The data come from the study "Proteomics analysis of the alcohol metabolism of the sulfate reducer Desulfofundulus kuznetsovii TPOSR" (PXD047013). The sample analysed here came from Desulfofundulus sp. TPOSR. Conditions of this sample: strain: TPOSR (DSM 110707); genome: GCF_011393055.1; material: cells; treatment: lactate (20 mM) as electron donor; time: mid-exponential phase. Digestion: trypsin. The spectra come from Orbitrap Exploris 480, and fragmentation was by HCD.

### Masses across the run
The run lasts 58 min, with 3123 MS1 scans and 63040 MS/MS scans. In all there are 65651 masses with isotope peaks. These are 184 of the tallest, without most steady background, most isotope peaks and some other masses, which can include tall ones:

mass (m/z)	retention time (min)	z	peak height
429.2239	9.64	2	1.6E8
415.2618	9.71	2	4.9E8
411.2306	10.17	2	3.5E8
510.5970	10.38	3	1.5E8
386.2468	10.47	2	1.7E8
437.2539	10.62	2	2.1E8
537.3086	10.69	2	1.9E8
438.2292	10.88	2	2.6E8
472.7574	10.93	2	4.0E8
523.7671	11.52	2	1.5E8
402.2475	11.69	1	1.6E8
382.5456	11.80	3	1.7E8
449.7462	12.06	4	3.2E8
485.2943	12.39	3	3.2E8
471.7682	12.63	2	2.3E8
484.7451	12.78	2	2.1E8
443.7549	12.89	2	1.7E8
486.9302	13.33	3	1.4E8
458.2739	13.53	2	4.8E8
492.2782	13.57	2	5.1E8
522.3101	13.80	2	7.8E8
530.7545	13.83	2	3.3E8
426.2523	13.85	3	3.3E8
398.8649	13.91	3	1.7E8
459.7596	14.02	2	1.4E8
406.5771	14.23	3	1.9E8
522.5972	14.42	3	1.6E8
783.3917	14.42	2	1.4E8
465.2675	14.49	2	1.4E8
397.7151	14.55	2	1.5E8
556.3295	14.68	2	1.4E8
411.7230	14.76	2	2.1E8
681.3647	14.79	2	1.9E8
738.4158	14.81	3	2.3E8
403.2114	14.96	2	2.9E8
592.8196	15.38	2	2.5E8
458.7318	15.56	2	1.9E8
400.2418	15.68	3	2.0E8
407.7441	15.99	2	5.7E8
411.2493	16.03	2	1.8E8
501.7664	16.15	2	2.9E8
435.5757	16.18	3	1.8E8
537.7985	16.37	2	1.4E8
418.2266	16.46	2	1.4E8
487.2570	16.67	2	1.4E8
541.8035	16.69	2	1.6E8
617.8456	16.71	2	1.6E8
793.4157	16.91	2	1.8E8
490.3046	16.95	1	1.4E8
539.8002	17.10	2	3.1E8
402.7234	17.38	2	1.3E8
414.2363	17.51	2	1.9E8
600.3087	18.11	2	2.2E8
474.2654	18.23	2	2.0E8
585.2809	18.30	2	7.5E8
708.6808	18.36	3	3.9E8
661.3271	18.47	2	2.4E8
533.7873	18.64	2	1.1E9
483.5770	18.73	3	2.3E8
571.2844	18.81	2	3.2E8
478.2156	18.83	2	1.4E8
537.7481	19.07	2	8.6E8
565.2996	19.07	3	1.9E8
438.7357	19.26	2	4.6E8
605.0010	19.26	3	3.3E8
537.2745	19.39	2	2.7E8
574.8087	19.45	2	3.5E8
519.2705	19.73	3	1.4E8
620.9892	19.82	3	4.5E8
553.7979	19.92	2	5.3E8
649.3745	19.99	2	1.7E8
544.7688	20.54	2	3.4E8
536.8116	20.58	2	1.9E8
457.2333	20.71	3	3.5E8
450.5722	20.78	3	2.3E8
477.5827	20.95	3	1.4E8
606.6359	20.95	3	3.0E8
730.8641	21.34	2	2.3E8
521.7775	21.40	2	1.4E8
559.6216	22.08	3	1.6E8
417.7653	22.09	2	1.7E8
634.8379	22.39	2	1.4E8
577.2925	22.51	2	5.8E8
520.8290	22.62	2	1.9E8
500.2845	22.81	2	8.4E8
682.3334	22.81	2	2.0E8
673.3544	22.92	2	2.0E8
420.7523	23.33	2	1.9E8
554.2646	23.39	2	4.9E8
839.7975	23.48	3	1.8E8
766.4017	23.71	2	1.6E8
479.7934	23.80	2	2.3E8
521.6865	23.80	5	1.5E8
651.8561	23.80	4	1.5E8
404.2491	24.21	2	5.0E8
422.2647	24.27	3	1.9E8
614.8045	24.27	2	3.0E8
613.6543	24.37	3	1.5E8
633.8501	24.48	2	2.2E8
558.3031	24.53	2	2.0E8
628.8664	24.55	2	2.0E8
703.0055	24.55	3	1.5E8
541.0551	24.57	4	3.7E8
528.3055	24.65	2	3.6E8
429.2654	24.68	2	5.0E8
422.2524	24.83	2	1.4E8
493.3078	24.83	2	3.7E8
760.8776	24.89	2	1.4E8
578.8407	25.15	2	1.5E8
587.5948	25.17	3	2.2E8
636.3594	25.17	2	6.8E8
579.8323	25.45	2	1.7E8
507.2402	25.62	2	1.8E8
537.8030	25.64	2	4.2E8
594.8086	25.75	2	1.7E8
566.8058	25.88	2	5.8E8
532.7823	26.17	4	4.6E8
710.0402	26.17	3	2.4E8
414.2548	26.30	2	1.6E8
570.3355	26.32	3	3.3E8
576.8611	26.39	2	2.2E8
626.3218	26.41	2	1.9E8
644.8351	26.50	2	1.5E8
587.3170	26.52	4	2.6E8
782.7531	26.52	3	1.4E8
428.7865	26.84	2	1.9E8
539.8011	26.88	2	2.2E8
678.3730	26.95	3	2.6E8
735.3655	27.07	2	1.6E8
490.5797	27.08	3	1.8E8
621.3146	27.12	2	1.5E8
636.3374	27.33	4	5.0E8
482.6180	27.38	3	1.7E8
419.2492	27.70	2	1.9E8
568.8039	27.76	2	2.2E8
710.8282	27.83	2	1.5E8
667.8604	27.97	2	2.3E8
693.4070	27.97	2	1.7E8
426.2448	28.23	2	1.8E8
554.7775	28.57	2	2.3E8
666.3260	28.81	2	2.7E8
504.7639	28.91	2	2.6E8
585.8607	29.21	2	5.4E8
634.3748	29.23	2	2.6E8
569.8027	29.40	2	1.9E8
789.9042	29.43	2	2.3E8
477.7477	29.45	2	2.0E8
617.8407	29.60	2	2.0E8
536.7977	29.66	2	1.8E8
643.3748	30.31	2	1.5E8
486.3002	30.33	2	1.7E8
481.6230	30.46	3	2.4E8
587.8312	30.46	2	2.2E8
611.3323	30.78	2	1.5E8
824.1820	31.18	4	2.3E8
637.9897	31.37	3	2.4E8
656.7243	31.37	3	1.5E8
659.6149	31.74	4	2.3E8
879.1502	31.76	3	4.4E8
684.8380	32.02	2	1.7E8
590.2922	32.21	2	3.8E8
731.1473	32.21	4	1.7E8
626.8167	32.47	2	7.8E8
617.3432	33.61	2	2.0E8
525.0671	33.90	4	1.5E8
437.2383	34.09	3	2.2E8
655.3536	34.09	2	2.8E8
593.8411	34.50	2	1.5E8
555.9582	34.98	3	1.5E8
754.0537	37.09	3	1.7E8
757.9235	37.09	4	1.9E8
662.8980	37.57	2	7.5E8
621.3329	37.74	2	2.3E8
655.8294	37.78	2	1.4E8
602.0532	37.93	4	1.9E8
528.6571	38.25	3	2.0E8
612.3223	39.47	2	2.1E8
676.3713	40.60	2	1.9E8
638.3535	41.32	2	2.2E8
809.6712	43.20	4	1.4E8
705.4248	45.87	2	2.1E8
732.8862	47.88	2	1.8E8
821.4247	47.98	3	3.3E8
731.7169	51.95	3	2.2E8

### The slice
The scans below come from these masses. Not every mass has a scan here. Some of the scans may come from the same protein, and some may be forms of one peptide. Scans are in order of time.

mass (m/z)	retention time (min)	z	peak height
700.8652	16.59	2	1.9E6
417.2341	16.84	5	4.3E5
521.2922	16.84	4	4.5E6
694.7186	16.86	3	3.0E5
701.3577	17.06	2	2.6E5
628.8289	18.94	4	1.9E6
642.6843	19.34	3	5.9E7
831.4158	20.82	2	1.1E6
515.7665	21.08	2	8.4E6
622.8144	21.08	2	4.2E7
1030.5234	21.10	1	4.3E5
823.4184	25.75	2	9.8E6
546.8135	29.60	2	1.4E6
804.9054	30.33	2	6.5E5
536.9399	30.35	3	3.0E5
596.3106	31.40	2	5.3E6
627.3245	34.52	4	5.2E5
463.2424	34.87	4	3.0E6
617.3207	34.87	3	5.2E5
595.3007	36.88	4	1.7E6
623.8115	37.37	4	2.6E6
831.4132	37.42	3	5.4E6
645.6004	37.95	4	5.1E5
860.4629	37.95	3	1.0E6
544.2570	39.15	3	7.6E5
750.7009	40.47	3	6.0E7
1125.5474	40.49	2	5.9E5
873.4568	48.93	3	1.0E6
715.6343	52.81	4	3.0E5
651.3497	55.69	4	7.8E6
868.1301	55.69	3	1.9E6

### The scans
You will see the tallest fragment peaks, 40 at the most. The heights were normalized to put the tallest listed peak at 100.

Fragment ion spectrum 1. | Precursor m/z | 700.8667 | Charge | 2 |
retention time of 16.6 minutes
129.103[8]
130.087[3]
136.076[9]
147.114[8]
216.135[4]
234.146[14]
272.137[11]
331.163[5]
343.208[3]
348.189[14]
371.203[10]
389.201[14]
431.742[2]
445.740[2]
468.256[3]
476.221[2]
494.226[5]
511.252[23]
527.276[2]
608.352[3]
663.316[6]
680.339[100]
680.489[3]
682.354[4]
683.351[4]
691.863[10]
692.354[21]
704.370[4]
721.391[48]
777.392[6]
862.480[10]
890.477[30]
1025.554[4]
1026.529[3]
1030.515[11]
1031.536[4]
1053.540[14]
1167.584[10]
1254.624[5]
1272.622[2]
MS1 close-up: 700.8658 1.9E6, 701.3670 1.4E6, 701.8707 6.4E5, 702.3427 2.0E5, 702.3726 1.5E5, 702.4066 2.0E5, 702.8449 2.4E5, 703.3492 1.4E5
Peptide: RDVPPDPIYNSK
Certainty: 99%
Fragment assignments:
m/z 147.114: y1
m/z 234.146: y2
m/z 348.189: y3
m/z 511.252: y4
m/z 721.391: y6
m/z 1030.515: y9
m/z 272.137: b2
m/z 371.203: b3
m/z 468.256: b4
m/z 680.339: b6
m/z 777.392: b7
m/z 389.201: b7++
m/z 890.477: b8
m/z 445.740: b8++
m/z 1053.540: b9
m/z 527.276: b9++
m/z 1167.584: b10
m/z 1254.624: b11
m/z 129.103: y1-H2O
m/z 130.087: y1-NH3
m/z 216.135: y2-H2O
m/z 331.163: y3-NH3
m/z 494.226: y4-NH3
m/z 704.370: y6-NH3
m/z 663.316: b6-NH3
m/z 343.208: a3
m/z 862.480: a8
m/z 691.863: prec-H2O++
m/z 692.354: prec-NH3++
m/z 136.076: Imm-Y

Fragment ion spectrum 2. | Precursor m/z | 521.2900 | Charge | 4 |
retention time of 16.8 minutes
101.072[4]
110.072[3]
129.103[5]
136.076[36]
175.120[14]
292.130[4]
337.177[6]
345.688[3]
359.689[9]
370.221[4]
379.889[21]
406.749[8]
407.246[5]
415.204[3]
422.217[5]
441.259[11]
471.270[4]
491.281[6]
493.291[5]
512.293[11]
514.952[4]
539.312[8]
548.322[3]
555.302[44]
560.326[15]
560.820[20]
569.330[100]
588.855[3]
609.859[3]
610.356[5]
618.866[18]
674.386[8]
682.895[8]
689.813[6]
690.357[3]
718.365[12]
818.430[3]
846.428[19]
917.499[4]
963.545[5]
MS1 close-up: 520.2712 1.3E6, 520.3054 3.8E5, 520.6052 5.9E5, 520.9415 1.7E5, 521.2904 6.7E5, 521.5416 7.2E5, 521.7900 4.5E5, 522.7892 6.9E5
Peptide: RVGGANYQVPVEVRPERR
Certainty: 99%
Fragment assignments:
m/z 175.120: y1
m/z 406.749: y6++
m/z 471.270: y7++
m/z 569.330: y9++
m/z 379.889: y9+++
m/z 618.866: y10++
m/z 682.895: y11++
m/z 370.221: b4
m/z 441.259: b5
m/z 555.302: b6
m/z 718.365: b7
m/z 359.689: b7++
m/z 846.428: b8
m/z 539.312: y4-H2O
m/z 512.293: y8-NH3++
m/z 560.326: y9-H2O++
m/z 560.820: y9-NH3++
m/z 609.859: y10-H2O++
m/z 610.356: y10-NH3++
m/z 674.386: y11-NH3++
m/z 415.204: b8-NH3++
m/z 818.430: a8
m/z 292.130: internal-YQ
m/z 101.072: Imm-Q
m/z 136.076: Imm-Y

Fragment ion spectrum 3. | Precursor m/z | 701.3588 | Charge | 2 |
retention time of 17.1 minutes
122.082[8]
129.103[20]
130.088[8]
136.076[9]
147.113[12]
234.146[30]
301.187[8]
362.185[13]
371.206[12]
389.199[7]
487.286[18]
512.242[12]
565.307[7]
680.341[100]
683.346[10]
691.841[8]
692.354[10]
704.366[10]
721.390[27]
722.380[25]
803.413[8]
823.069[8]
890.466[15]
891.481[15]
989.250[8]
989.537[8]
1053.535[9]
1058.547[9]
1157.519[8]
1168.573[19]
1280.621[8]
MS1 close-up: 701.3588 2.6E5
Relative to scan 1, this peptide measures about 0.98 Da heavier. Recurring here: scan 1's b3, b6, b7++, b8, b9, y1 and y2. Moved by the same mass: scan 1's b10 to 1168.573, y4 to 512.242, y6 to 722.380.
Peptide: RDVPPDPIYN(+0.98)SK
Certainty: 99%
Fragment assignments:
m/z 147.113: y1
m/z 234.146: y2
m/z 512.242: y4
m/z 722.380: y6
m/z 371.206: b3
m/z 565.307: b5
m/z 680.341: b6
m/z 389.199: b7++
m/z 890.466: b8
m/z 1053.535: b9
m/z 1168.573: b10
m/z 129.103: y1-H2O
m/z 130.088: y1-NH3
m/z 704.366: y6-H2O
m/z 692.354: prec-H2O++
m/z 683.346: internal-PPDPIY
m/z 136.076: Imm-Y

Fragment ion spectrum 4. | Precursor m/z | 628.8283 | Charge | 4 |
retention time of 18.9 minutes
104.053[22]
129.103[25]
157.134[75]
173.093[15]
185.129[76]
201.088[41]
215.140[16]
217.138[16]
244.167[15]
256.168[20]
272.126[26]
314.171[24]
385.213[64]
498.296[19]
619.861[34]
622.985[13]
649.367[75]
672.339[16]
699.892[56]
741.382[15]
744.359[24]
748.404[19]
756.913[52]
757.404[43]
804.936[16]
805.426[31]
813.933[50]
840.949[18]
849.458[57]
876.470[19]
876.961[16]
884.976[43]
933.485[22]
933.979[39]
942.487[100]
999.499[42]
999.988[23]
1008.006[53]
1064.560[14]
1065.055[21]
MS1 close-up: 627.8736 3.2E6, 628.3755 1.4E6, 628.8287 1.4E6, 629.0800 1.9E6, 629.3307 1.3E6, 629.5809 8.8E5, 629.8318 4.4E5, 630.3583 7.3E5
Peptide: LAAEIMDAANNTGGAVKKKEDTHK
Certainty: 90%
Fragment assignments:
m/z 649.367: y12++
m/z 699.892: y13++
m/z 756.913: y14++
m/z 813.933: y15++
m/z 849.458: y16++
m/z 884.976: y17++
m/z 1008.006: y19++
m/z 672.339: y19+++
m/z 1064.560: y20++
m/z 185.129: b2
m/z 256.168: b3
m/z 385.213: b4
m/z 498.296: b5
m/z 744.359: b7
m/z 129.103: y1-H2O
m/z 748.404: y14-NH3++
m/z 804.936: y15-H2O++
m/z 805.426: y15-NH3++
m/z 840.949: y16-NH3++
m/z 876.470: y17-NH3++
m/z 999.499: y19-NH3++
m/z 933.979: b19-NH3++
m/z 157.134: a2
m/z 173.093: internal-AE-CO
m/z 201.088: internal-AE
m/z 272.126: internal-AAE
m/z 314.171: internal-AEI
m/z 104.053: Imm-M
m/z 1065.055: y20++ 13C

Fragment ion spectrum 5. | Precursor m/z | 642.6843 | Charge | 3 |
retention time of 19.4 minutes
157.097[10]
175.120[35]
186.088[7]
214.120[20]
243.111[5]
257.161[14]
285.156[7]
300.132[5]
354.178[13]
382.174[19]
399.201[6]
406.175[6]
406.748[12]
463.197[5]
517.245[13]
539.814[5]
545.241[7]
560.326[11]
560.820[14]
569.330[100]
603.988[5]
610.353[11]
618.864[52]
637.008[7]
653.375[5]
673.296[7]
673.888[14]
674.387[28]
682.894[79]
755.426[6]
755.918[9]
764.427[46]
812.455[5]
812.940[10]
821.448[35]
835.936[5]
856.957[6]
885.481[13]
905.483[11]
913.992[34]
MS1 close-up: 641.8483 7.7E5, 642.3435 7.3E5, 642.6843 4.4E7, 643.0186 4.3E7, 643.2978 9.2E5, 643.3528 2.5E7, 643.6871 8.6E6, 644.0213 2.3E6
Against scan 2, this peptide measures about 156.10 Da lighter. Shared peaks include that scan's y1, y6++, y9++, y10++ and y11++. Moved by the same mass: scan 2's b4 to 214.120 (b3 here), b5 to 285.156 (b4 here), b6 to 399.201 (b5 here).
Peptide: VGGANYQVPVEVRPERR
Certainty: 99%
Fragment assignments:
m/z 175.120: y1
m/z 406.748: y6++
m/z 569.330: y9++
m/z 618.864: y10++
m/z 682.894: y11++
m/z 764.427: y12++
m/z 821.448: y13++
m/z 885.481: y15++
m/z 913.992: y16++
m/z 157.097: b2
m/z 214.120: b3
m/z 285.156: b4
m/z 399.201: b5
m/z 560.326: y9-H2O++
m/z 560.820: y9-NH3++
m/z 610.353: y10-NH3++
m/z 673.888: y11-H2O++
m/z 674.387: y11-NH3++
m/z 755.426: y12-H2O++
m/z 755.918: y12-NH3++
m/z 812.940: y13-NH3++
m/z 905.483: y16-NH3++
m/z 382.174: b5-NH3
m/z 545.241: b6-NH3
m/z 673.296: b7-NH3
m/z 257.161: a4
m/z 637.008: prec-NH3+++
m/z 186.088: internal-AN
m/z 243.111: internal-GAN
m/z 300.132: internal-GGAN
m/z 406.175: internal-NYQ

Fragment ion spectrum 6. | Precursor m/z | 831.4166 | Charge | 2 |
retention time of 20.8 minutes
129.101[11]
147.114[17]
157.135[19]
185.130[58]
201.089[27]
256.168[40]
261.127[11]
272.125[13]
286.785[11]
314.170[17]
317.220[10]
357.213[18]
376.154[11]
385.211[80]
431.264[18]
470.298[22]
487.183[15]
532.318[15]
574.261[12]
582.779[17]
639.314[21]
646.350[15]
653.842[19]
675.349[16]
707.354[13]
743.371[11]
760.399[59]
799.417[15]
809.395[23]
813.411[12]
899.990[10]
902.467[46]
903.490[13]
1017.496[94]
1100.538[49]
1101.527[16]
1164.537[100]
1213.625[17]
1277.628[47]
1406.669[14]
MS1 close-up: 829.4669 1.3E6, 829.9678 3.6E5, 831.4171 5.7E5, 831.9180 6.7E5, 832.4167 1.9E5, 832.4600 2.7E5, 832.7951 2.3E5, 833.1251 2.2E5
Relative to scan 4, this peptide measures about 850.47 Da lighter. The peaks in common include that scan's b2, b3 and b4. Shifted by that mass, divided by the ion's charge: that scan's y19++ to 582.779 (y12++ here), y20++ to 639.314 (y13++ here).
Peptide: LAAEIM(+15.99)DAANNTGGAVK
Certainty: 99%
Fragment assignments:
m/z 147.114: y1
m/z 317.220: y3
m/z 431.264: y5
m/z 532.318: y6
m/z 646.350: y7
m/z 760.399: y8
m/z 902.467: y10
m/z 1017.496: y11
m/z 1164.537: y12
m/z 582.779: y12++
m/z 1277.628: y13
m/z 639.314: y13++
m/z 1406.669: y14
m/z 185.130: b2
m/z 256.168: b3
m/z 385.211: b4
m/z 357.213: y4-NH3
m/z 743.371: y8-NH3
m/z 1100.538: y12-CH4SO
m/z 574.261: y12-NH3++
m/z 1213.625: y13-CH4SO
m/z 157.135: a2
m/z 799.417: prec-CH4SO++
m/z 201.089: internal-AE
m/z 261.127: internal-IM(+15.99)
m/z 272.125: internal-AAE
m/z 376.154: internal-IM(+15.99)D

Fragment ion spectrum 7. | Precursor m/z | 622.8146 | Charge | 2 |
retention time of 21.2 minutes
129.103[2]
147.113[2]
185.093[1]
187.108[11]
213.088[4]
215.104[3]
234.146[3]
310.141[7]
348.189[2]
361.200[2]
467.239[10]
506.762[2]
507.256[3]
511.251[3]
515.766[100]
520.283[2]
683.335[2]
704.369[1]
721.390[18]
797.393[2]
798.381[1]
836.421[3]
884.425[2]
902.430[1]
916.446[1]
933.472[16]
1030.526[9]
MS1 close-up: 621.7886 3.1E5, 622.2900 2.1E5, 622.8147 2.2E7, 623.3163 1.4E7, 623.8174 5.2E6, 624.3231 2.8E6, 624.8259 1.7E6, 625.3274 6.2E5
Against scan 1, the neutral mass is about 156.10 Da lighter. The peaks in common include scan 1's y1, y2, y3, y4, y6 and y9. Moved by the same mass: that scan's b3 to 215.104 (b2 here).
Peptide: DVPPDPIYNSK
Certainty: 99%
Fragment assignments:
m/z 147.113: y1
m/z 234.146: y2
m/z 348.189: y3
m/z 511.251: y4
m/z 721.390: y6
m/z 361.200: y6++
m/z 836.421: y7
m/z 933.472: y8
m/z 467.239: y8++
m/z 1030.526: y9
m/z 515.766: y9++
m/z 215.104: b2
m/z 129.103: y1-H2O
m/z 704.369: y6-NH3
m/z 916.446: y8-NH3
m/z 506.762: y9-H2O++
m/z 507.256: y9-NH3++
m/z 187.108: a2
m/z 185.093: internal-PD-CO
m/z 213.088: internal-PD
m/z 310.141: internal-PPD
m/z 520.283: internal-PPDPI

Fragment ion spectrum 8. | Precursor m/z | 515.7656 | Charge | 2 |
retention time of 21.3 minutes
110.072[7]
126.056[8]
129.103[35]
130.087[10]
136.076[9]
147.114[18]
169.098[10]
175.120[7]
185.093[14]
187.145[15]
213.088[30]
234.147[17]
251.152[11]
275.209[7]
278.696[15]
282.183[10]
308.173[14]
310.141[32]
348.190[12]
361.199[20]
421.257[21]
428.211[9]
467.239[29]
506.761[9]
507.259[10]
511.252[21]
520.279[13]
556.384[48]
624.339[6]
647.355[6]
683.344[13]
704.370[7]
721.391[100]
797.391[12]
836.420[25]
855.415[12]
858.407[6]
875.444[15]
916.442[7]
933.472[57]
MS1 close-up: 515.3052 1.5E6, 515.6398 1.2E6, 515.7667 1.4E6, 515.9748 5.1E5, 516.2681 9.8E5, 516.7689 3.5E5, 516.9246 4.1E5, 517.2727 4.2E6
Compared with scan 7, the neutral mass is about 214.10 Da lighter. The two peak together, so the shorter may have broken off the longer in the ion source. The peaks in common include scan 7's y2, y3, y4, y6, y6++, y7, y8 and y8++.
Peptide: PPDPIYNSK
Certainty: 99%
Fragment assignments:
m/z 147.114: y1
m/z 234.147: y2
m/z 348.190: y3
m/z 511.252: y4
m/z 624.339: y5
m/z 721.391: y6
m/z 361.199: y6++
m/z 836.420: y7
m/z 933.472: y8
m/z 467.239: y8++
m/z 310.141: b3
m/z 520.279: b5
m/z 683.344: b6
m/z 797.391: b7
m/z 129.103: y1-H2O
m/z 130.087: y1-NH3
m/z 704.370: y6-NH3
m/z 916.442: y8-NH3
m/z 506.761: prec-H2O++
m/z 507.259: prec-NH3++
m/z 185.093: internal-PD-CO
m/z 213.088: internal-PD
m/z 136.076: Imm-Y

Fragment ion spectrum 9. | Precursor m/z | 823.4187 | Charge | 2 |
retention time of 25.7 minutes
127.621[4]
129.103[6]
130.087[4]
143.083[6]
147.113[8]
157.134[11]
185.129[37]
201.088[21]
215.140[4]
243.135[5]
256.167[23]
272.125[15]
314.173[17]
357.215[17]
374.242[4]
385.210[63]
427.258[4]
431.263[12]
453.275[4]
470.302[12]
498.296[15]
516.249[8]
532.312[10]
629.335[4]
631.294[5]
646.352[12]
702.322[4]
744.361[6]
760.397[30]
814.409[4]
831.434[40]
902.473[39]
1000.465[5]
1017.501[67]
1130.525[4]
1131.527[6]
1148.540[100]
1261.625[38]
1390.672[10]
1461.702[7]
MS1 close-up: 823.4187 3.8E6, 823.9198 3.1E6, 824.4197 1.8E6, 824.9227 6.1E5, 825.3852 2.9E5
Against scan 6, this peptide measures about 16.00 Da lighter. Shared peaks include that scan's b4, y1, y5, y6, y7, y8, y10 and y11. Moved by the same mass: scan 6's y12 to 1148.540, y13 to 1261.625, y14 to 1390.672.
Peptide: LAAEIMDAANNTGGAVK
Certainty: 99%
Fragment assignments:
m/z 147.113: y1
m/z 374.242: y4
m/z 431.263: y5
m/z 532.312: y6
m/z 646.352: y7
m/z 760.397: y8
m/z 831.434: y9
m/z 902.473: y10
m/z 1017.501: y11
m/z 1148.540: y12
m/z 1261.625: y13
m/z 1390.672: y14
m/z 1461.702: y15
m/z 185.129: b2
m/z 256.167: b3
m/z 385.210: b4
m/z 498.296: b5
m/z 629.335: b6
m/z 744.361: b7
m/z 129.103: y1-H2O
m/z 130.087: y1-NH3
m/z 357.215: y4-NH3
m/z 1130.525: y12-H2O
m/z 157.134: a2
m/z 470.302: a5
m/z 814.409: prec-H2O++
m/z 143.083: internal-AA
m/z 201.088: internal-AE
m/z 215.140: internal-EI-CO
m/z 243.135: internal-EI
m/z 272.125: internal-AAE
m/z 314.173: internal-AEI

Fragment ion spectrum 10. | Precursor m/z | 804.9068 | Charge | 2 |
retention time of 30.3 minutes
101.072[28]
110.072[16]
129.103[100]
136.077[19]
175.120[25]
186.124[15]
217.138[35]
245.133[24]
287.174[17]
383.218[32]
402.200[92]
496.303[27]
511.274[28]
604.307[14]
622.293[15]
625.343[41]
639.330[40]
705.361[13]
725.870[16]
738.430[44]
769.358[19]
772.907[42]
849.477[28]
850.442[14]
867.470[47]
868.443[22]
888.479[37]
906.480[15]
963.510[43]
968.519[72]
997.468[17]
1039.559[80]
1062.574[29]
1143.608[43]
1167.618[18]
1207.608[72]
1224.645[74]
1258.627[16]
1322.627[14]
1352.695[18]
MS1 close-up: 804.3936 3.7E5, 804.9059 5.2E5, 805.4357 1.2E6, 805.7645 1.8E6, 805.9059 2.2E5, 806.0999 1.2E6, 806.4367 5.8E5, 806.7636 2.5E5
Peptide: TGKDPLEVFEQAM(+15.99)K
Certainty: 90%
Fragment assignments:
m/z 622.293: y5
m/z 769.358: y6
m/z 997.468: y8
m/z 1207.608: y10
m/z 604.307: y10++
m/z 1322.627: y11
m/z 725.870: y12++
m/z 287.174: b3
m/z 402.200: b4
m/z 129.103: y1-H2O
m/z 705.361: y6-CH4SO
m/z 1143.608: y10-CH4SO
m/z 772.907: prec-CH4SO++
m/z 101.072: Imm-Q
Looks chimeric with: IM(+15.99)LHQPLGGVQGQATEIEIHAR [z=3] - y1 175.120, y3 383.218, y4 496.303, b4 511.274, y5 625.343, b5 639.330, y6 738.430, y7 867.470, b9 963.510, y8 968.519, y9 1039.559, b10 1062.574, y10 1167.618, y11 1224.645, y12 1352.695

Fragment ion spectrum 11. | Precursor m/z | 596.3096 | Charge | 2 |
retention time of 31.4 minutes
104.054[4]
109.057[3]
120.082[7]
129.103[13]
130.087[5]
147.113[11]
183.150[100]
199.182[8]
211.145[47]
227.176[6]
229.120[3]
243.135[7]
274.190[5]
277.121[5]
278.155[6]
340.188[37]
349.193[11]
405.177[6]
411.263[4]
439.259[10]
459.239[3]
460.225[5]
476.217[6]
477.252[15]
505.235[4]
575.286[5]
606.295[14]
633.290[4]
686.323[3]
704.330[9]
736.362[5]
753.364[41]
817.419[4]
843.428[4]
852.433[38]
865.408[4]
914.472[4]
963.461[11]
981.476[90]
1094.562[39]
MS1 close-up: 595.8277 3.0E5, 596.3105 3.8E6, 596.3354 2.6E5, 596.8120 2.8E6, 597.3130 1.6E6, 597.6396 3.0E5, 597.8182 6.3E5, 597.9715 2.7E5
Peptide: PLEVFEQAMK
Certainty: 99%
Fragment assignments:
m/z 147.113: y1
m/z 278.155: y2
m/z 349.193: y3
m/z 477.252: y4
m/z 606.295: y5
m/z 753.364: y6
m/z 852.433: y7
m/z 981.476: y8
m/z 1094.562: y9
m/z 211.145: b2
m/z 340.188: b3
m/z 439.259: b4
m/z 843.428: b7
m/z 914.472: b8
m/z 129.103: y1-H2O
m/z 130.087: y1-NH3
m/z 459.239: y4-H2O
m/z 460.225: y4-NH3
m/z 963.461: y8-H2O
m/z 183.150: a2
m/z 411.263: a4
m/z 229.120: internal-EV
m/z 243.135: internal-LE
m/z 277.121: internal-FE
m/z 405.177: internal-FEQ
m/z 476.217: internal-FEQA
m/z 505.235: internal-EVFE
m/z 104.054: Imm-M
m/z 120.082: Imm-F

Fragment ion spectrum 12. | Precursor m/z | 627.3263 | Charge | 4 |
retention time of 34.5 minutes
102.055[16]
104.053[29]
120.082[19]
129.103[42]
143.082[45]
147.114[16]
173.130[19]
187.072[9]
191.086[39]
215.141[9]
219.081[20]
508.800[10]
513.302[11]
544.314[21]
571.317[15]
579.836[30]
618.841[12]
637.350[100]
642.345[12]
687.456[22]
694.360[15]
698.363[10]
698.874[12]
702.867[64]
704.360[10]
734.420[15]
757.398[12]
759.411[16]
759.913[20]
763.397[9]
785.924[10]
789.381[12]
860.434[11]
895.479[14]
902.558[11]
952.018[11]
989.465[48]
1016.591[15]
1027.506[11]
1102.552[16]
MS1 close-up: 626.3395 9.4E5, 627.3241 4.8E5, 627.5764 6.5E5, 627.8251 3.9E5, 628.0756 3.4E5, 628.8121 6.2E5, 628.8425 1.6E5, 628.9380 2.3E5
Peptide: SMEEKLAAEIMDAANNTGGAVKKK
Certainty: 99%
Fragment assignments:
m/z 147.114: y1
m/z 687.456: y7
m/z 902.558: y9
m/z 1016.591: y10
m/z 508.800: y10++
m/z 544.314: y11++
m/z 579.836: y12++
m/z 637.350: y13++
m/z 702.867: y14++
m/z 759.411: y15++
m/z 763.397: y22+++
m/z 219.081: b2
m/z 789.381: b7
m/z 860.434: b8
m/z 989.465: b9
m/z 1102.552: b10
m/z 129.103: y1-H2O
m/z 571.317: y12-NH3++
m/z 694.360: y14-NH3++
m/z 191.086: a2
m/z 143.082: internal-AA
m/z 187.072: internal-DA
m/z 102.055: Imm-E
m/z 104.053: Imm-M
m/z 759.913: y15++ 13C

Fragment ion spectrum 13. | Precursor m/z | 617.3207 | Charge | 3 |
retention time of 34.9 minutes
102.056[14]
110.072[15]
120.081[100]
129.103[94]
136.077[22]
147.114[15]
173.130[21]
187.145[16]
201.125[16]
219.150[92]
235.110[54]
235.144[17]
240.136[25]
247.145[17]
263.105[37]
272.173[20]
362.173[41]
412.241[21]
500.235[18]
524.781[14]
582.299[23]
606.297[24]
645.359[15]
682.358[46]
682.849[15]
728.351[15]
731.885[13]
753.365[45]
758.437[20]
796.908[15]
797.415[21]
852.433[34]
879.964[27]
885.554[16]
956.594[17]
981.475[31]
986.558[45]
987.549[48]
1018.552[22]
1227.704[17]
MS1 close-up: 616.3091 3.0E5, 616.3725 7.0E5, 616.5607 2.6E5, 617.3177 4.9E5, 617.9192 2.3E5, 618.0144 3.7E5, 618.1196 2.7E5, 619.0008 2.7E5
Compared with scan 11, this peptide measures about 658.34 Da heavier. The peaks in common include scan 11's y1, y5, y6, y7 and y8.
Peptide: EKTGKDPLEVFEQAMK
Certainty: 90%
Fragment assignments:
m/z 147.114: y1
m/z 606.297: y5
m/z 753.365: y6
m/z 852.433: y7
m/z 981.475: y8
m/z 796.908: y14++
m/z 129.103: y1-H2O
m/z 240.136: b2-H2O
m/z 102.056: a1
m/z 120.081: Imm-F
m/z 797.415: y14++ 13C

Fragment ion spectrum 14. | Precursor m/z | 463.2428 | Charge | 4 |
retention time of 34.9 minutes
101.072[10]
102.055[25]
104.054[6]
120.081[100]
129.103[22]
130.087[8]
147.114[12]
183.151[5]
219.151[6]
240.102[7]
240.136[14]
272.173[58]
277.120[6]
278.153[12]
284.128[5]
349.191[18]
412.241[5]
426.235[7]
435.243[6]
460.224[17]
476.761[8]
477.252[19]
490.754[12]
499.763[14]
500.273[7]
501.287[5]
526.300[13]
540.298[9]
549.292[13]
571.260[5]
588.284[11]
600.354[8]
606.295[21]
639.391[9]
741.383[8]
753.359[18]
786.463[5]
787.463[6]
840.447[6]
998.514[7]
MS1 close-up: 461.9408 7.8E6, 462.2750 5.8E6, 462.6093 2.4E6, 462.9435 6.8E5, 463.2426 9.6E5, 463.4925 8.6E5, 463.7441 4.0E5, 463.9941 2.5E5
Same neutral mass as scan 13, at another charge and at about the same time. The peaks in common include that scan's y1, y5 and y6.
Peptide: EKTGKDPLEVFEQAMK
Certainty: 99%
Fragment assignments:
m/z 147.114: y1
m/z 278.153: y2
m/z 349.191: y3
m/z 477.252: y4
m/z 606.295: y5
m/z 753.359: y6
m/z 435.243: b8++
m/z 998.514: b9
m/z 499.763: b9++
m/z 549.292: b10++
m/z 129.103: y1-H2O
m/z 130.087: y1-NH3
m/z 460.224: y4-NH3
m/z 588.284: y5-H2O
m/z 240.136: b2-H2O
m/z 526.300: b5-H2O
m/z 426.235: b8-H2O++
m/z 490.754: b9-H2O++
m/z 540.298: b10-H2O++
m/z 102.055: a1
m/z 277.120: internal-FE
m/z 101.072: Imm-Q
m/z 104.054: Imm-M
m/z 120.081: Imm-F

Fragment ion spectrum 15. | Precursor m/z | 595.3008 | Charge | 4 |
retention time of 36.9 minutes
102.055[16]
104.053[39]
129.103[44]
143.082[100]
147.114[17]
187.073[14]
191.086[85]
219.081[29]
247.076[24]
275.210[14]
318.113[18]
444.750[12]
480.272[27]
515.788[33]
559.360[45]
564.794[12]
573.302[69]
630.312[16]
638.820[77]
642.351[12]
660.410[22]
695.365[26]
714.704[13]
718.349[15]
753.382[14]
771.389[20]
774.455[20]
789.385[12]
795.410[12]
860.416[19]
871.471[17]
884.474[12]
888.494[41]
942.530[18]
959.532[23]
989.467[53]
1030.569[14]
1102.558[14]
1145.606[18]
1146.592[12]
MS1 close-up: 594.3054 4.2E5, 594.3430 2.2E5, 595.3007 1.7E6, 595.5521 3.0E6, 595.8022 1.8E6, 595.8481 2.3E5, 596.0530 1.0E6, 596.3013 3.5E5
Relative to scan 12, this peptide measures about 128.10 Da lighter. Shared peaks include scan 12's b2, b7, b8, b9, b10 and y1. Shifted by that mass, divided by the ion's charge: scan 12's y7 to 559.360 (y6 here), y9 to 774.455 (y8 here), y10 to 888.494 (y9 here), y10++ to 444.750 (y9++ here), y11++ to 480.272 (y10++ here).
Peptide: SMEEKLAAEIMDAANNTGGAVKK
Certainty: 99%
Fragment assignments:
m/z 147.114: y1
m/z 275.210: y2
m/z 559.360: y6
m/z 660.410: y7
m/z 774.455: y8
m/z 888.494: y9
m/z 444.750: y9++
m/z 959.532: y10
m/z 480.272: y10++
m/z 1030.569: y11
m/z 515.788: y11++
m/z 1145.606: y12
m/z 573.302: y12++
m/z 638.820: y13++
m/z 695.365: y14++
m/z 795.410: y16++
m/z 219.081: b2
m/z 718.349: b6
m/z 789.385: b7
m/z 860.416: b8
m/z 989.467: b9
m/z 1102.558: b10
m/z 129.103: y1-H2O
m/z 871.471: y9-NH3
m/z 564.794: y12-NH3++
m/z 630.312: y13-NH3++
m/z 191.086: a2
m/z 143.082: internal-AA
m/z 187.073: internal-DA
m/z 247.076: internal-MD
m/z 318.113: internal-MDA
m/z 102.055: Imm-E
m/z 104.053: Imm-M

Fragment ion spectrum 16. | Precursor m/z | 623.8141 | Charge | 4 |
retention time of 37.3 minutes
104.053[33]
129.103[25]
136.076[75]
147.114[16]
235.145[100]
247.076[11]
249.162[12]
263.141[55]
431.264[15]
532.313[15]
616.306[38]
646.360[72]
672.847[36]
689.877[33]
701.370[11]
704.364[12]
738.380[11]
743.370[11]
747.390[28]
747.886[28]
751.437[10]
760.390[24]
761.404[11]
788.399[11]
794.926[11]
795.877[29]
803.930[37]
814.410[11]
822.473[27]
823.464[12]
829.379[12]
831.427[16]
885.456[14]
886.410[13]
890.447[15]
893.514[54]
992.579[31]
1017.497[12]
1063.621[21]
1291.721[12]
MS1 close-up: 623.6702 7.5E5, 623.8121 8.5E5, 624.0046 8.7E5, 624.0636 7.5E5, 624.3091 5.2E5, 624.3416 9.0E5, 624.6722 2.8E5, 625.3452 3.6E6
Relative to scan 9, the neutral mass is about 846.40 Da heavier. Shared peaks include that scan's y1, y5, y6, y7, y8, y9 and y11.
Peptide: GGKSMEEKLAAEIMDAANNTGGAVK
Certainty: 90%
Fragment assignments:
m/z 147.114: y1
m/z 431.264: y5
m/z 532.313: y6
m/z 646.360: y7
m/z 760.390: y8
m/z 831.427: y9
m/z 1017.497: y11
m/z 616.306: b12++
m/z 672.847: b13++
m/z 738.380: b14++
m/z 795.877: b15++
m/z 129.103: y1-H2O
m/z 743.370: y8-NH3
m/z 814.410: y9-NH3
m/z 885.456: y10-NH3
m/z 829.379: b8-H2O
m/z 104.053: Imm-M

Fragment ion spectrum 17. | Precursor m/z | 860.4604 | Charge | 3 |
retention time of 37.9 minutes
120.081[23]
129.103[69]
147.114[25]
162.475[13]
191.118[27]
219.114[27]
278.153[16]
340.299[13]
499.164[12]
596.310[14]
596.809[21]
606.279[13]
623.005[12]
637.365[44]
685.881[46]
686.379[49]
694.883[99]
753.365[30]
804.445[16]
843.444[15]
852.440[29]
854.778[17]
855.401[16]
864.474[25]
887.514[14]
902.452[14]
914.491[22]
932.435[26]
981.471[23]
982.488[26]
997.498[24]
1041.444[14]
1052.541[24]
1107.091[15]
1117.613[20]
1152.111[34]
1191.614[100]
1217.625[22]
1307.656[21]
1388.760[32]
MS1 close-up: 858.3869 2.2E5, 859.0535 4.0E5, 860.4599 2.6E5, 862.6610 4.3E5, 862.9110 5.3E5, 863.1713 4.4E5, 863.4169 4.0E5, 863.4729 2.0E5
Against scan 14, the neutral mass is about 729.42 Da heavier. Recurring here: that scan's y1, y2 and y6. Moved by the same mass, divided by the ion's charge: that scan's b9++ to 864.474 (b15++ here).
Peptide: AFEIIREKTGKDPLEVFEQAMK
Certainty: 90%
Fragment assignments:
m/z 147.114: y1
m/z 278.153: y2
m/z 753.365: y6
m/z 852.440: y7
m/z 981.471: y8
m/z 1191.614: y10
m/z 596.310: y10++
m/z 219.114: b2
m/z 637.365: b11++
m/z 1388.760: b12
m/z 694.883: b12++
m/z 864.474: b15++
m/z 129.103: y1-H2O
m/z 685.881: b12-H2O++
m/z 686.379: b12-NH3++
m/z 1107.091: b19-H2O++
m/z 191.118: a2
m/z 854.778: prec-NH3+++
m/z 120.081: Imm-F

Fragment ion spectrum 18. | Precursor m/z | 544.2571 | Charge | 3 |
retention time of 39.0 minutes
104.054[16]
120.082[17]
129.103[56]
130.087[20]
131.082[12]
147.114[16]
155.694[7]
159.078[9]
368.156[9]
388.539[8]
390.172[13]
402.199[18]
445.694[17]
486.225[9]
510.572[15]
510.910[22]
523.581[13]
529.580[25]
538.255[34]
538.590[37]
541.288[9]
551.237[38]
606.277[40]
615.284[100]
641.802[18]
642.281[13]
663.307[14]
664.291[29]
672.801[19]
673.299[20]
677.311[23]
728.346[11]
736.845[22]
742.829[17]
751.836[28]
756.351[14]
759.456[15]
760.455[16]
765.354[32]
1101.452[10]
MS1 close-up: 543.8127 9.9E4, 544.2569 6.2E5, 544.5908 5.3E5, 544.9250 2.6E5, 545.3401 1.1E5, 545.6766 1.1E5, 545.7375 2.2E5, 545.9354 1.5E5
Relative to scan 10, the neutral mass is about 21.95 Da heavier. Recurring here: that scan's b4. Moved by the same mass, divided by the ion's charge: that scan's y10++ to 615.284, y12++ to 736.845.
Peptide: TGKDPLEVFEQAMK and a calcium ion in place of two protons (+37.947 Da), position not fixed by the fragments
Certainty: 90%
Fragment assignments:
m/z 147.114: y1
m/z 445.694: y7++
m/z 615.284: y10++
m/z 672.801: y11++
m/z 736.845: y12++
m/z 765.354: y13++
m/z 510.572: y13+++
m/z 159.078: b2
m/z 402.199: b4
m/z 677.311: b12++
m/z 742.829: b13++
m/z 129.103: y1-H2O
m/z 130.087: y1-NH3
m/z 606.277: y10-H2O++
m/z 664.291: y11-NH3++
m/z 756.351: y13-H2O++
m/z 131.082: a2
m/z 538.255: prec-H2O+++
m/z 104.054: Imm-M
m/z 120.082: Imm-F
m/z 510.910: y13+++ 13C
m/z 538.590: prec-H2O+++ 13C
m/z 673.299: y11++ 13C

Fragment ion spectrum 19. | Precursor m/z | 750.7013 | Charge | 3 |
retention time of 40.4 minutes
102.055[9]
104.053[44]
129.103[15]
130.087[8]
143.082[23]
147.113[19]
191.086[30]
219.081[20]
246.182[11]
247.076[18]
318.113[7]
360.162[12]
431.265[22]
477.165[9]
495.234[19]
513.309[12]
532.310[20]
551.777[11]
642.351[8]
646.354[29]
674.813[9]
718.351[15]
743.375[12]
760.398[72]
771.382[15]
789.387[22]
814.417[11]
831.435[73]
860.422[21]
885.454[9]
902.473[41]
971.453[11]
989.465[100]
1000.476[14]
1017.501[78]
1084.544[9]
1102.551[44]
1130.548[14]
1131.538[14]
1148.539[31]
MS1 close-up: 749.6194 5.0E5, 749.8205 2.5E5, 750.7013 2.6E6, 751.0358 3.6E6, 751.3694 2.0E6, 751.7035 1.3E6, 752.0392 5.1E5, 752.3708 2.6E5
Relative to scan 15, the neutral mass is about 128.09 Da lighter. The peaks in common include scan 15's b2, b6, b7, b8, b9, b10 and y1. Shifted by that mass: scan 15's y6 to 431.265 (y5 here), y7 to 532.310 (y6 here), y8 to 646.354 (y7 here), y9 to 760.398 (y8 here), y10 to 831.435 (y9 here).
Peptide: SMEEKLAAEIMDAANNTGGAVK
Certainty: 99%
Fragment assignments:
m/z 147.113: y1
m/z 246.182: y2
m/z 431.265: y5
m/z 532.310: y6
m/z 646.354: y7
m/z 760.398: y8
m/z 831.435: y9
m/z 902.473: y10
m/z 1017.501: y11
m/z 1148.539: y12
m/z 219.081: b2
m/z 477.165: b4
m/z 718.351: b6
m/z 789.387: b7
m/z 860.422: b8
m/z 989.465: b9
m/z 495.234: b9++
m/z 1102.551: b10
m/z 551.777: b10++
m/z 674.813: b12++
m/z 129.103: y1-H2O
m/z 130.087: y1-NH3
m/z 743.375: y8-NH3
m/z 814.417: y9-NH3
m/z 885.454: y10-NH3
m/z 1000.476: y11-NH3
m/z 971.453: b9-H2O
m/z 1084.544: b10-H2O
m/z 191.086: a2
m/z 143.082: internal-AA
m/z 247.076: internal-MD
m/z 318.113: internal-MDA
m/z 360.162: internal-IMD
m/z 102.055: Imm-E
m/z 104.053: Imm-M

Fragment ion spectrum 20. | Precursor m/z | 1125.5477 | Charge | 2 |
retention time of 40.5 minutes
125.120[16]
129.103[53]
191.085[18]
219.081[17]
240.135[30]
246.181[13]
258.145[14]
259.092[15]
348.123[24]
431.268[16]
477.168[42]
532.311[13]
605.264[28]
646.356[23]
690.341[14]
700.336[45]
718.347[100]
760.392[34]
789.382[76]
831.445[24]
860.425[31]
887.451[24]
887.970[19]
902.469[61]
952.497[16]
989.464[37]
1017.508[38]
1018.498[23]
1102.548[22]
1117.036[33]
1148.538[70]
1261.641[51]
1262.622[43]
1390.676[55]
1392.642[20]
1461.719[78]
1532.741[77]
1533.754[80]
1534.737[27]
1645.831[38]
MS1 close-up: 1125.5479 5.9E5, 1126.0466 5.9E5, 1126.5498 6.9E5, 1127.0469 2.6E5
Same neutral mass as scan 19, in a different charge state and at about the same time. The peaks in common include scan 19's y5, y6, y7, y8, y9, y10, y11 and y12.
Peptide: SMEEKLAAEIMDAANNTGGAVK
Certainty: 99%
Fragment assignments:
m/z 246.181: y2
m/z 431.268: y5
m/z 532.311: y6
m/z 646.356: y7
m/z 760.392: y8
m/z 831.445: y9
m/z 902.469: y10
m/z 1017.508: y11
m/z 1148.538: y12
m/z 1261.641: y13
m/z 1390.676: y14
m/z 1461.719: y15
m/z 1532.741: y16
m/z 1645.831: y17
m/z 887.451: y18++
m/z 219.081: b2
m/z 348.123: b3
m/z 477.168: b4
m/z 605.264: b5
m/z 718.347: b6
m/z 789.382: b7
m/z 860.425: b8
m/z 989.464: b9
m/z 1102.548: b10
m/z 129.103: y1-H2O
m/z 700.336: b6-H2O
m/z 191.085: a2
m/z 1117.036: prec-NH3++
m/z 240.135: internal-EK-H2O
m/z 258.145: internal-EK
m/z 259.092: internal-EE
m/z 1533.754: y16 13C

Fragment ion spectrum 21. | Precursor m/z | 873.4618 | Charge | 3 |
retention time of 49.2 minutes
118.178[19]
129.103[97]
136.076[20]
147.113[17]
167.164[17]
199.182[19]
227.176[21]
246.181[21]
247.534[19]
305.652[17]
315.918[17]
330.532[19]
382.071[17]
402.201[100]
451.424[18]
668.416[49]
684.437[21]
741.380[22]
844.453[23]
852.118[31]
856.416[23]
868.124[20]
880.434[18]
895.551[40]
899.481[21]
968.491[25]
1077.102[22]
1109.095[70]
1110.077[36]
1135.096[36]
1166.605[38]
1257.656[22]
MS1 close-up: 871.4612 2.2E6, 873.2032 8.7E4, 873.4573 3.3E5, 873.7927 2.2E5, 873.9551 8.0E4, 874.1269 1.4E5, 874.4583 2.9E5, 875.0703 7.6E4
Relative to scan 18, this peptide measures about 987.61 Da heavier. Shared peaks include that scan's b4 and y1. Moved by the same mass, divided by the ion's charge: that scan's y10++ to 1109.095 (y19++ here), y11++ to 1166.605 (y20++ here).
Peptide: TGKDPLEVFEQAMKNVM(+15.99)PVLEVK
Certainty: 50%
Close rivals: TGKDPLEVFEQAM(+15.99)KNVMPVLEVK, 40%
Fragment assignments (top candidate):
m/z 147.113: y1
m/z 246.181: y2
m/z 684.437: y6
m/z 1109.095: y19++
m/z 1166.605: y20++
m/z 402.201: b4
m/z 741.380: b7
m/z 129.103: y1-H2O

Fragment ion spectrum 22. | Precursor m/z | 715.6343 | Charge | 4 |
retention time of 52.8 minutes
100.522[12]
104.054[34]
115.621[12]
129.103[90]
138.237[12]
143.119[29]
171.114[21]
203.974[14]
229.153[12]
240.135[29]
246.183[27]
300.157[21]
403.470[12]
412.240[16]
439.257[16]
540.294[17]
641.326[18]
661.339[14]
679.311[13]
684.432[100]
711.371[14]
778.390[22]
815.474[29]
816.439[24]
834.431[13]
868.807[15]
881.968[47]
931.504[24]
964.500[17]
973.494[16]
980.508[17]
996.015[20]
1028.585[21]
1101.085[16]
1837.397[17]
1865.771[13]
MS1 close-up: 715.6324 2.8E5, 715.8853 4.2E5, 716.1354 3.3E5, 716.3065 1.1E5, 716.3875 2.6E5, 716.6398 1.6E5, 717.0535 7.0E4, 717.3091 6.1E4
Peptide: EKTGKDPLEVFEQAMKNVMPVLEVK
Certainty: 90%
Fragment assignments:
m/z 246.183: y2
m/z 684.432: y6
m/z 815.474: y7
m/z 1028.585: y9
m/z 881.968: y15++
m/z 931.504: y16++
m/z 996.015: y17++
m/z 1101.085: y19++
m/z 973.494: b17++
m/z 129.103: y1-H2O
m/z 229.153: y2-NH3
m/z 240.135: b2-H2O
m/z 641.326: b6-H2O
m/z 980.508: b9-H2O
m/z 540.294: b10-H2O++
m/z 778.390: b14-NH3++
m/z 964.500: b17-H2O++
m/z 711.371: prec-NH3++++
m/z 439.257: internal-PLEV
m/z 104.054: Imm-M

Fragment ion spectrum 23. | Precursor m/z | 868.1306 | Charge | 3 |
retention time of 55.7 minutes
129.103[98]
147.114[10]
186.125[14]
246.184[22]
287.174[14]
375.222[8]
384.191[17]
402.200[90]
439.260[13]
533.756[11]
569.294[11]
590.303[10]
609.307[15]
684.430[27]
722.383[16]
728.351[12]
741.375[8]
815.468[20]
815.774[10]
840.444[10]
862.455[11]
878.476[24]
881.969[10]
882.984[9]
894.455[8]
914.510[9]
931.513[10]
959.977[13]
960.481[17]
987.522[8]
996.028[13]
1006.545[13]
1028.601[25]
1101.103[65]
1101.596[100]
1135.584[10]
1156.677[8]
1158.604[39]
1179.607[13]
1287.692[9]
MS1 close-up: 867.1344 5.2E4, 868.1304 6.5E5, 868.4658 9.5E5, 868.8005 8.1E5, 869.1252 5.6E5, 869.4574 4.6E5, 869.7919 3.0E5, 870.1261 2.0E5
Relative to scan 22, this peptide measures about 257.14 Da lighter. Shared peaks include that scan's y2, y6, y7, y9, y15++, y16++, y17++ and y19++.
Peptide: TGKDPLEVFEQAMKNVMPVLEVK
Certainty: 99%
Fragment assignments:
m/z 147.114: y1
m/z 246.184: y2
m/z 375.222: y3
m/z 684.430: y6
m/z 815.468: y7
m/z 1028.601: y9
m/z 1156.677: y10
m/z 1287.692: y11
m/z 881.969: y15++
m/z 931.513: y16++
m/z 996.028: y17++
m/z 1101.103: y19++
m/z 1158.604: y20++
m/z 287.174: b3
m/z 402.200: b4
m/z 741.375: b7
m/z 840.444: b8
m/z 987.522: b9
m/z 894.455: b16++
m/z 959.977: b17++
m/z 129.103: y1-H2O
m/z 384.191: b4-H2O
m/z 862.455: prec-NH3+++
m/z 186.125: internal-GK
m/z 439.260: internal-PLEV
m/z 960.481: b17++ 13C
m/z 1101.596: y19++ 13C
Looks chimeric with: SVDPAVLEMIDVAQEQGVITAFDR [z=3] - b6 569.294, y6 722.383, y8 878.476, y10 1135.584

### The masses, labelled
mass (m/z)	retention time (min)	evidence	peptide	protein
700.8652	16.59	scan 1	RDVPPDPIYNSK	rpsG
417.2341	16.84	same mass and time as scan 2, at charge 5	RVGGANYQVPVEVRPERR	rpsG
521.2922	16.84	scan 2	RVGGANYQVPVEVRPERR	rpsG
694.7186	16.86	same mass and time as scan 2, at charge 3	RVGGANYQVPVEVRPERR	rpsG
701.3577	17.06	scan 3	RDVPPDPIYN(+0.98)SK	rpsG
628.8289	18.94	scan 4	LAAEIMDAANNTGGAVKKKEDTHK	rpsG
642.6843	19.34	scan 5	VGGANYQVPVEVRPERR	rpsG
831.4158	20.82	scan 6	LAAEIM(+15.99)DAANNTGGAVK	rpsG
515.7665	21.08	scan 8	PPDPIYNSK	rpsG
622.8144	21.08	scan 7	DVPPDPIYNSK	rpsG
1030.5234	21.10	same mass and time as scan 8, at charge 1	PPDPIYNSK	rpsG
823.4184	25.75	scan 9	LAAEIMDAANNTGGAVK	rpsG
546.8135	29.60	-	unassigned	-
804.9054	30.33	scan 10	TGKDPLEVFEQAM(+15.99)K	rpsG
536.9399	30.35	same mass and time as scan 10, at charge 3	TGKDPLEVFEQAM(+15.99)K	rpsG
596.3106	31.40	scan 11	PLEVFEQAMK	rpsG
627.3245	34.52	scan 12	SMEEKLAAEIMDAANNTGGAVKKK	rpsG
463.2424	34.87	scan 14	EKTGKDPLEVFEQAMK	rpsG
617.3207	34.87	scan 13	EKTGKDPLEVFEQAMK	rpsG
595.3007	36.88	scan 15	SMEEKLAAEIMDAANNTGGAVKK	rpsG
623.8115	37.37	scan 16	GGKSMEEKLAAEIMDAANNTGGAVK	rpsG
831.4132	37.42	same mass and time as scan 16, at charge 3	GGKSMEEKLAAEIMDAANNTGGAVK	rpsG
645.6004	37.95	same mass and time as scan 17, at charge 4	AFEIIREKTGKDPLEVFEQAMK	rpsG
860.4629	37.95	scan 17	AFEIIREKTGKDPLEVFEQAMK	rpsG
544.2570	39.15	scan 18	TGKDPLEVFEQAMK with a calcium ion in place of two protons (+37.947 Da); the site is not settled	rpsG
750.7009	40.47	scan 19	SMEEKLAAEIMDAANNTGGAVK	rpsG
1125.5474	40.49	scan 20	SMEEKLAAEIMDAANNTGGAVK	rpsG
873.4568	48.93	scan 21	TGKDPLEVFEQAMKNVM(+15.99)PVLEVK (site uncertain)	rpsG
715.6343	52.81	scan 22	EKTGKDPLEVFEQAMKNVMPVLEVK	rpsG
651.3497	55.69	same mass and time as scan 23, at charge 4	TGKDPLEVFEQAMKNVMPVLEVK	rpsG
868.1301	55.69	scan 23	TGKDPLEVFEQAMKNVMPVLEVK	rpsG

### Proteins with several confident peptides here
- Scans 1, 2, 3, 4, 5, 6, 7, 8, 9, 10, 11, 12, 13, 14, 15, 16, 17, 18, 19, 20, 21, 22 and 23: 17 peptides of Small ribosomal subunit protein uS7 (rpsG, A0A1M6LYQ8, Desulfofundulus thermosubterraneus). These scans cover residues 10-21, 46-76, 79-96 and 112-143 of its 156 residues.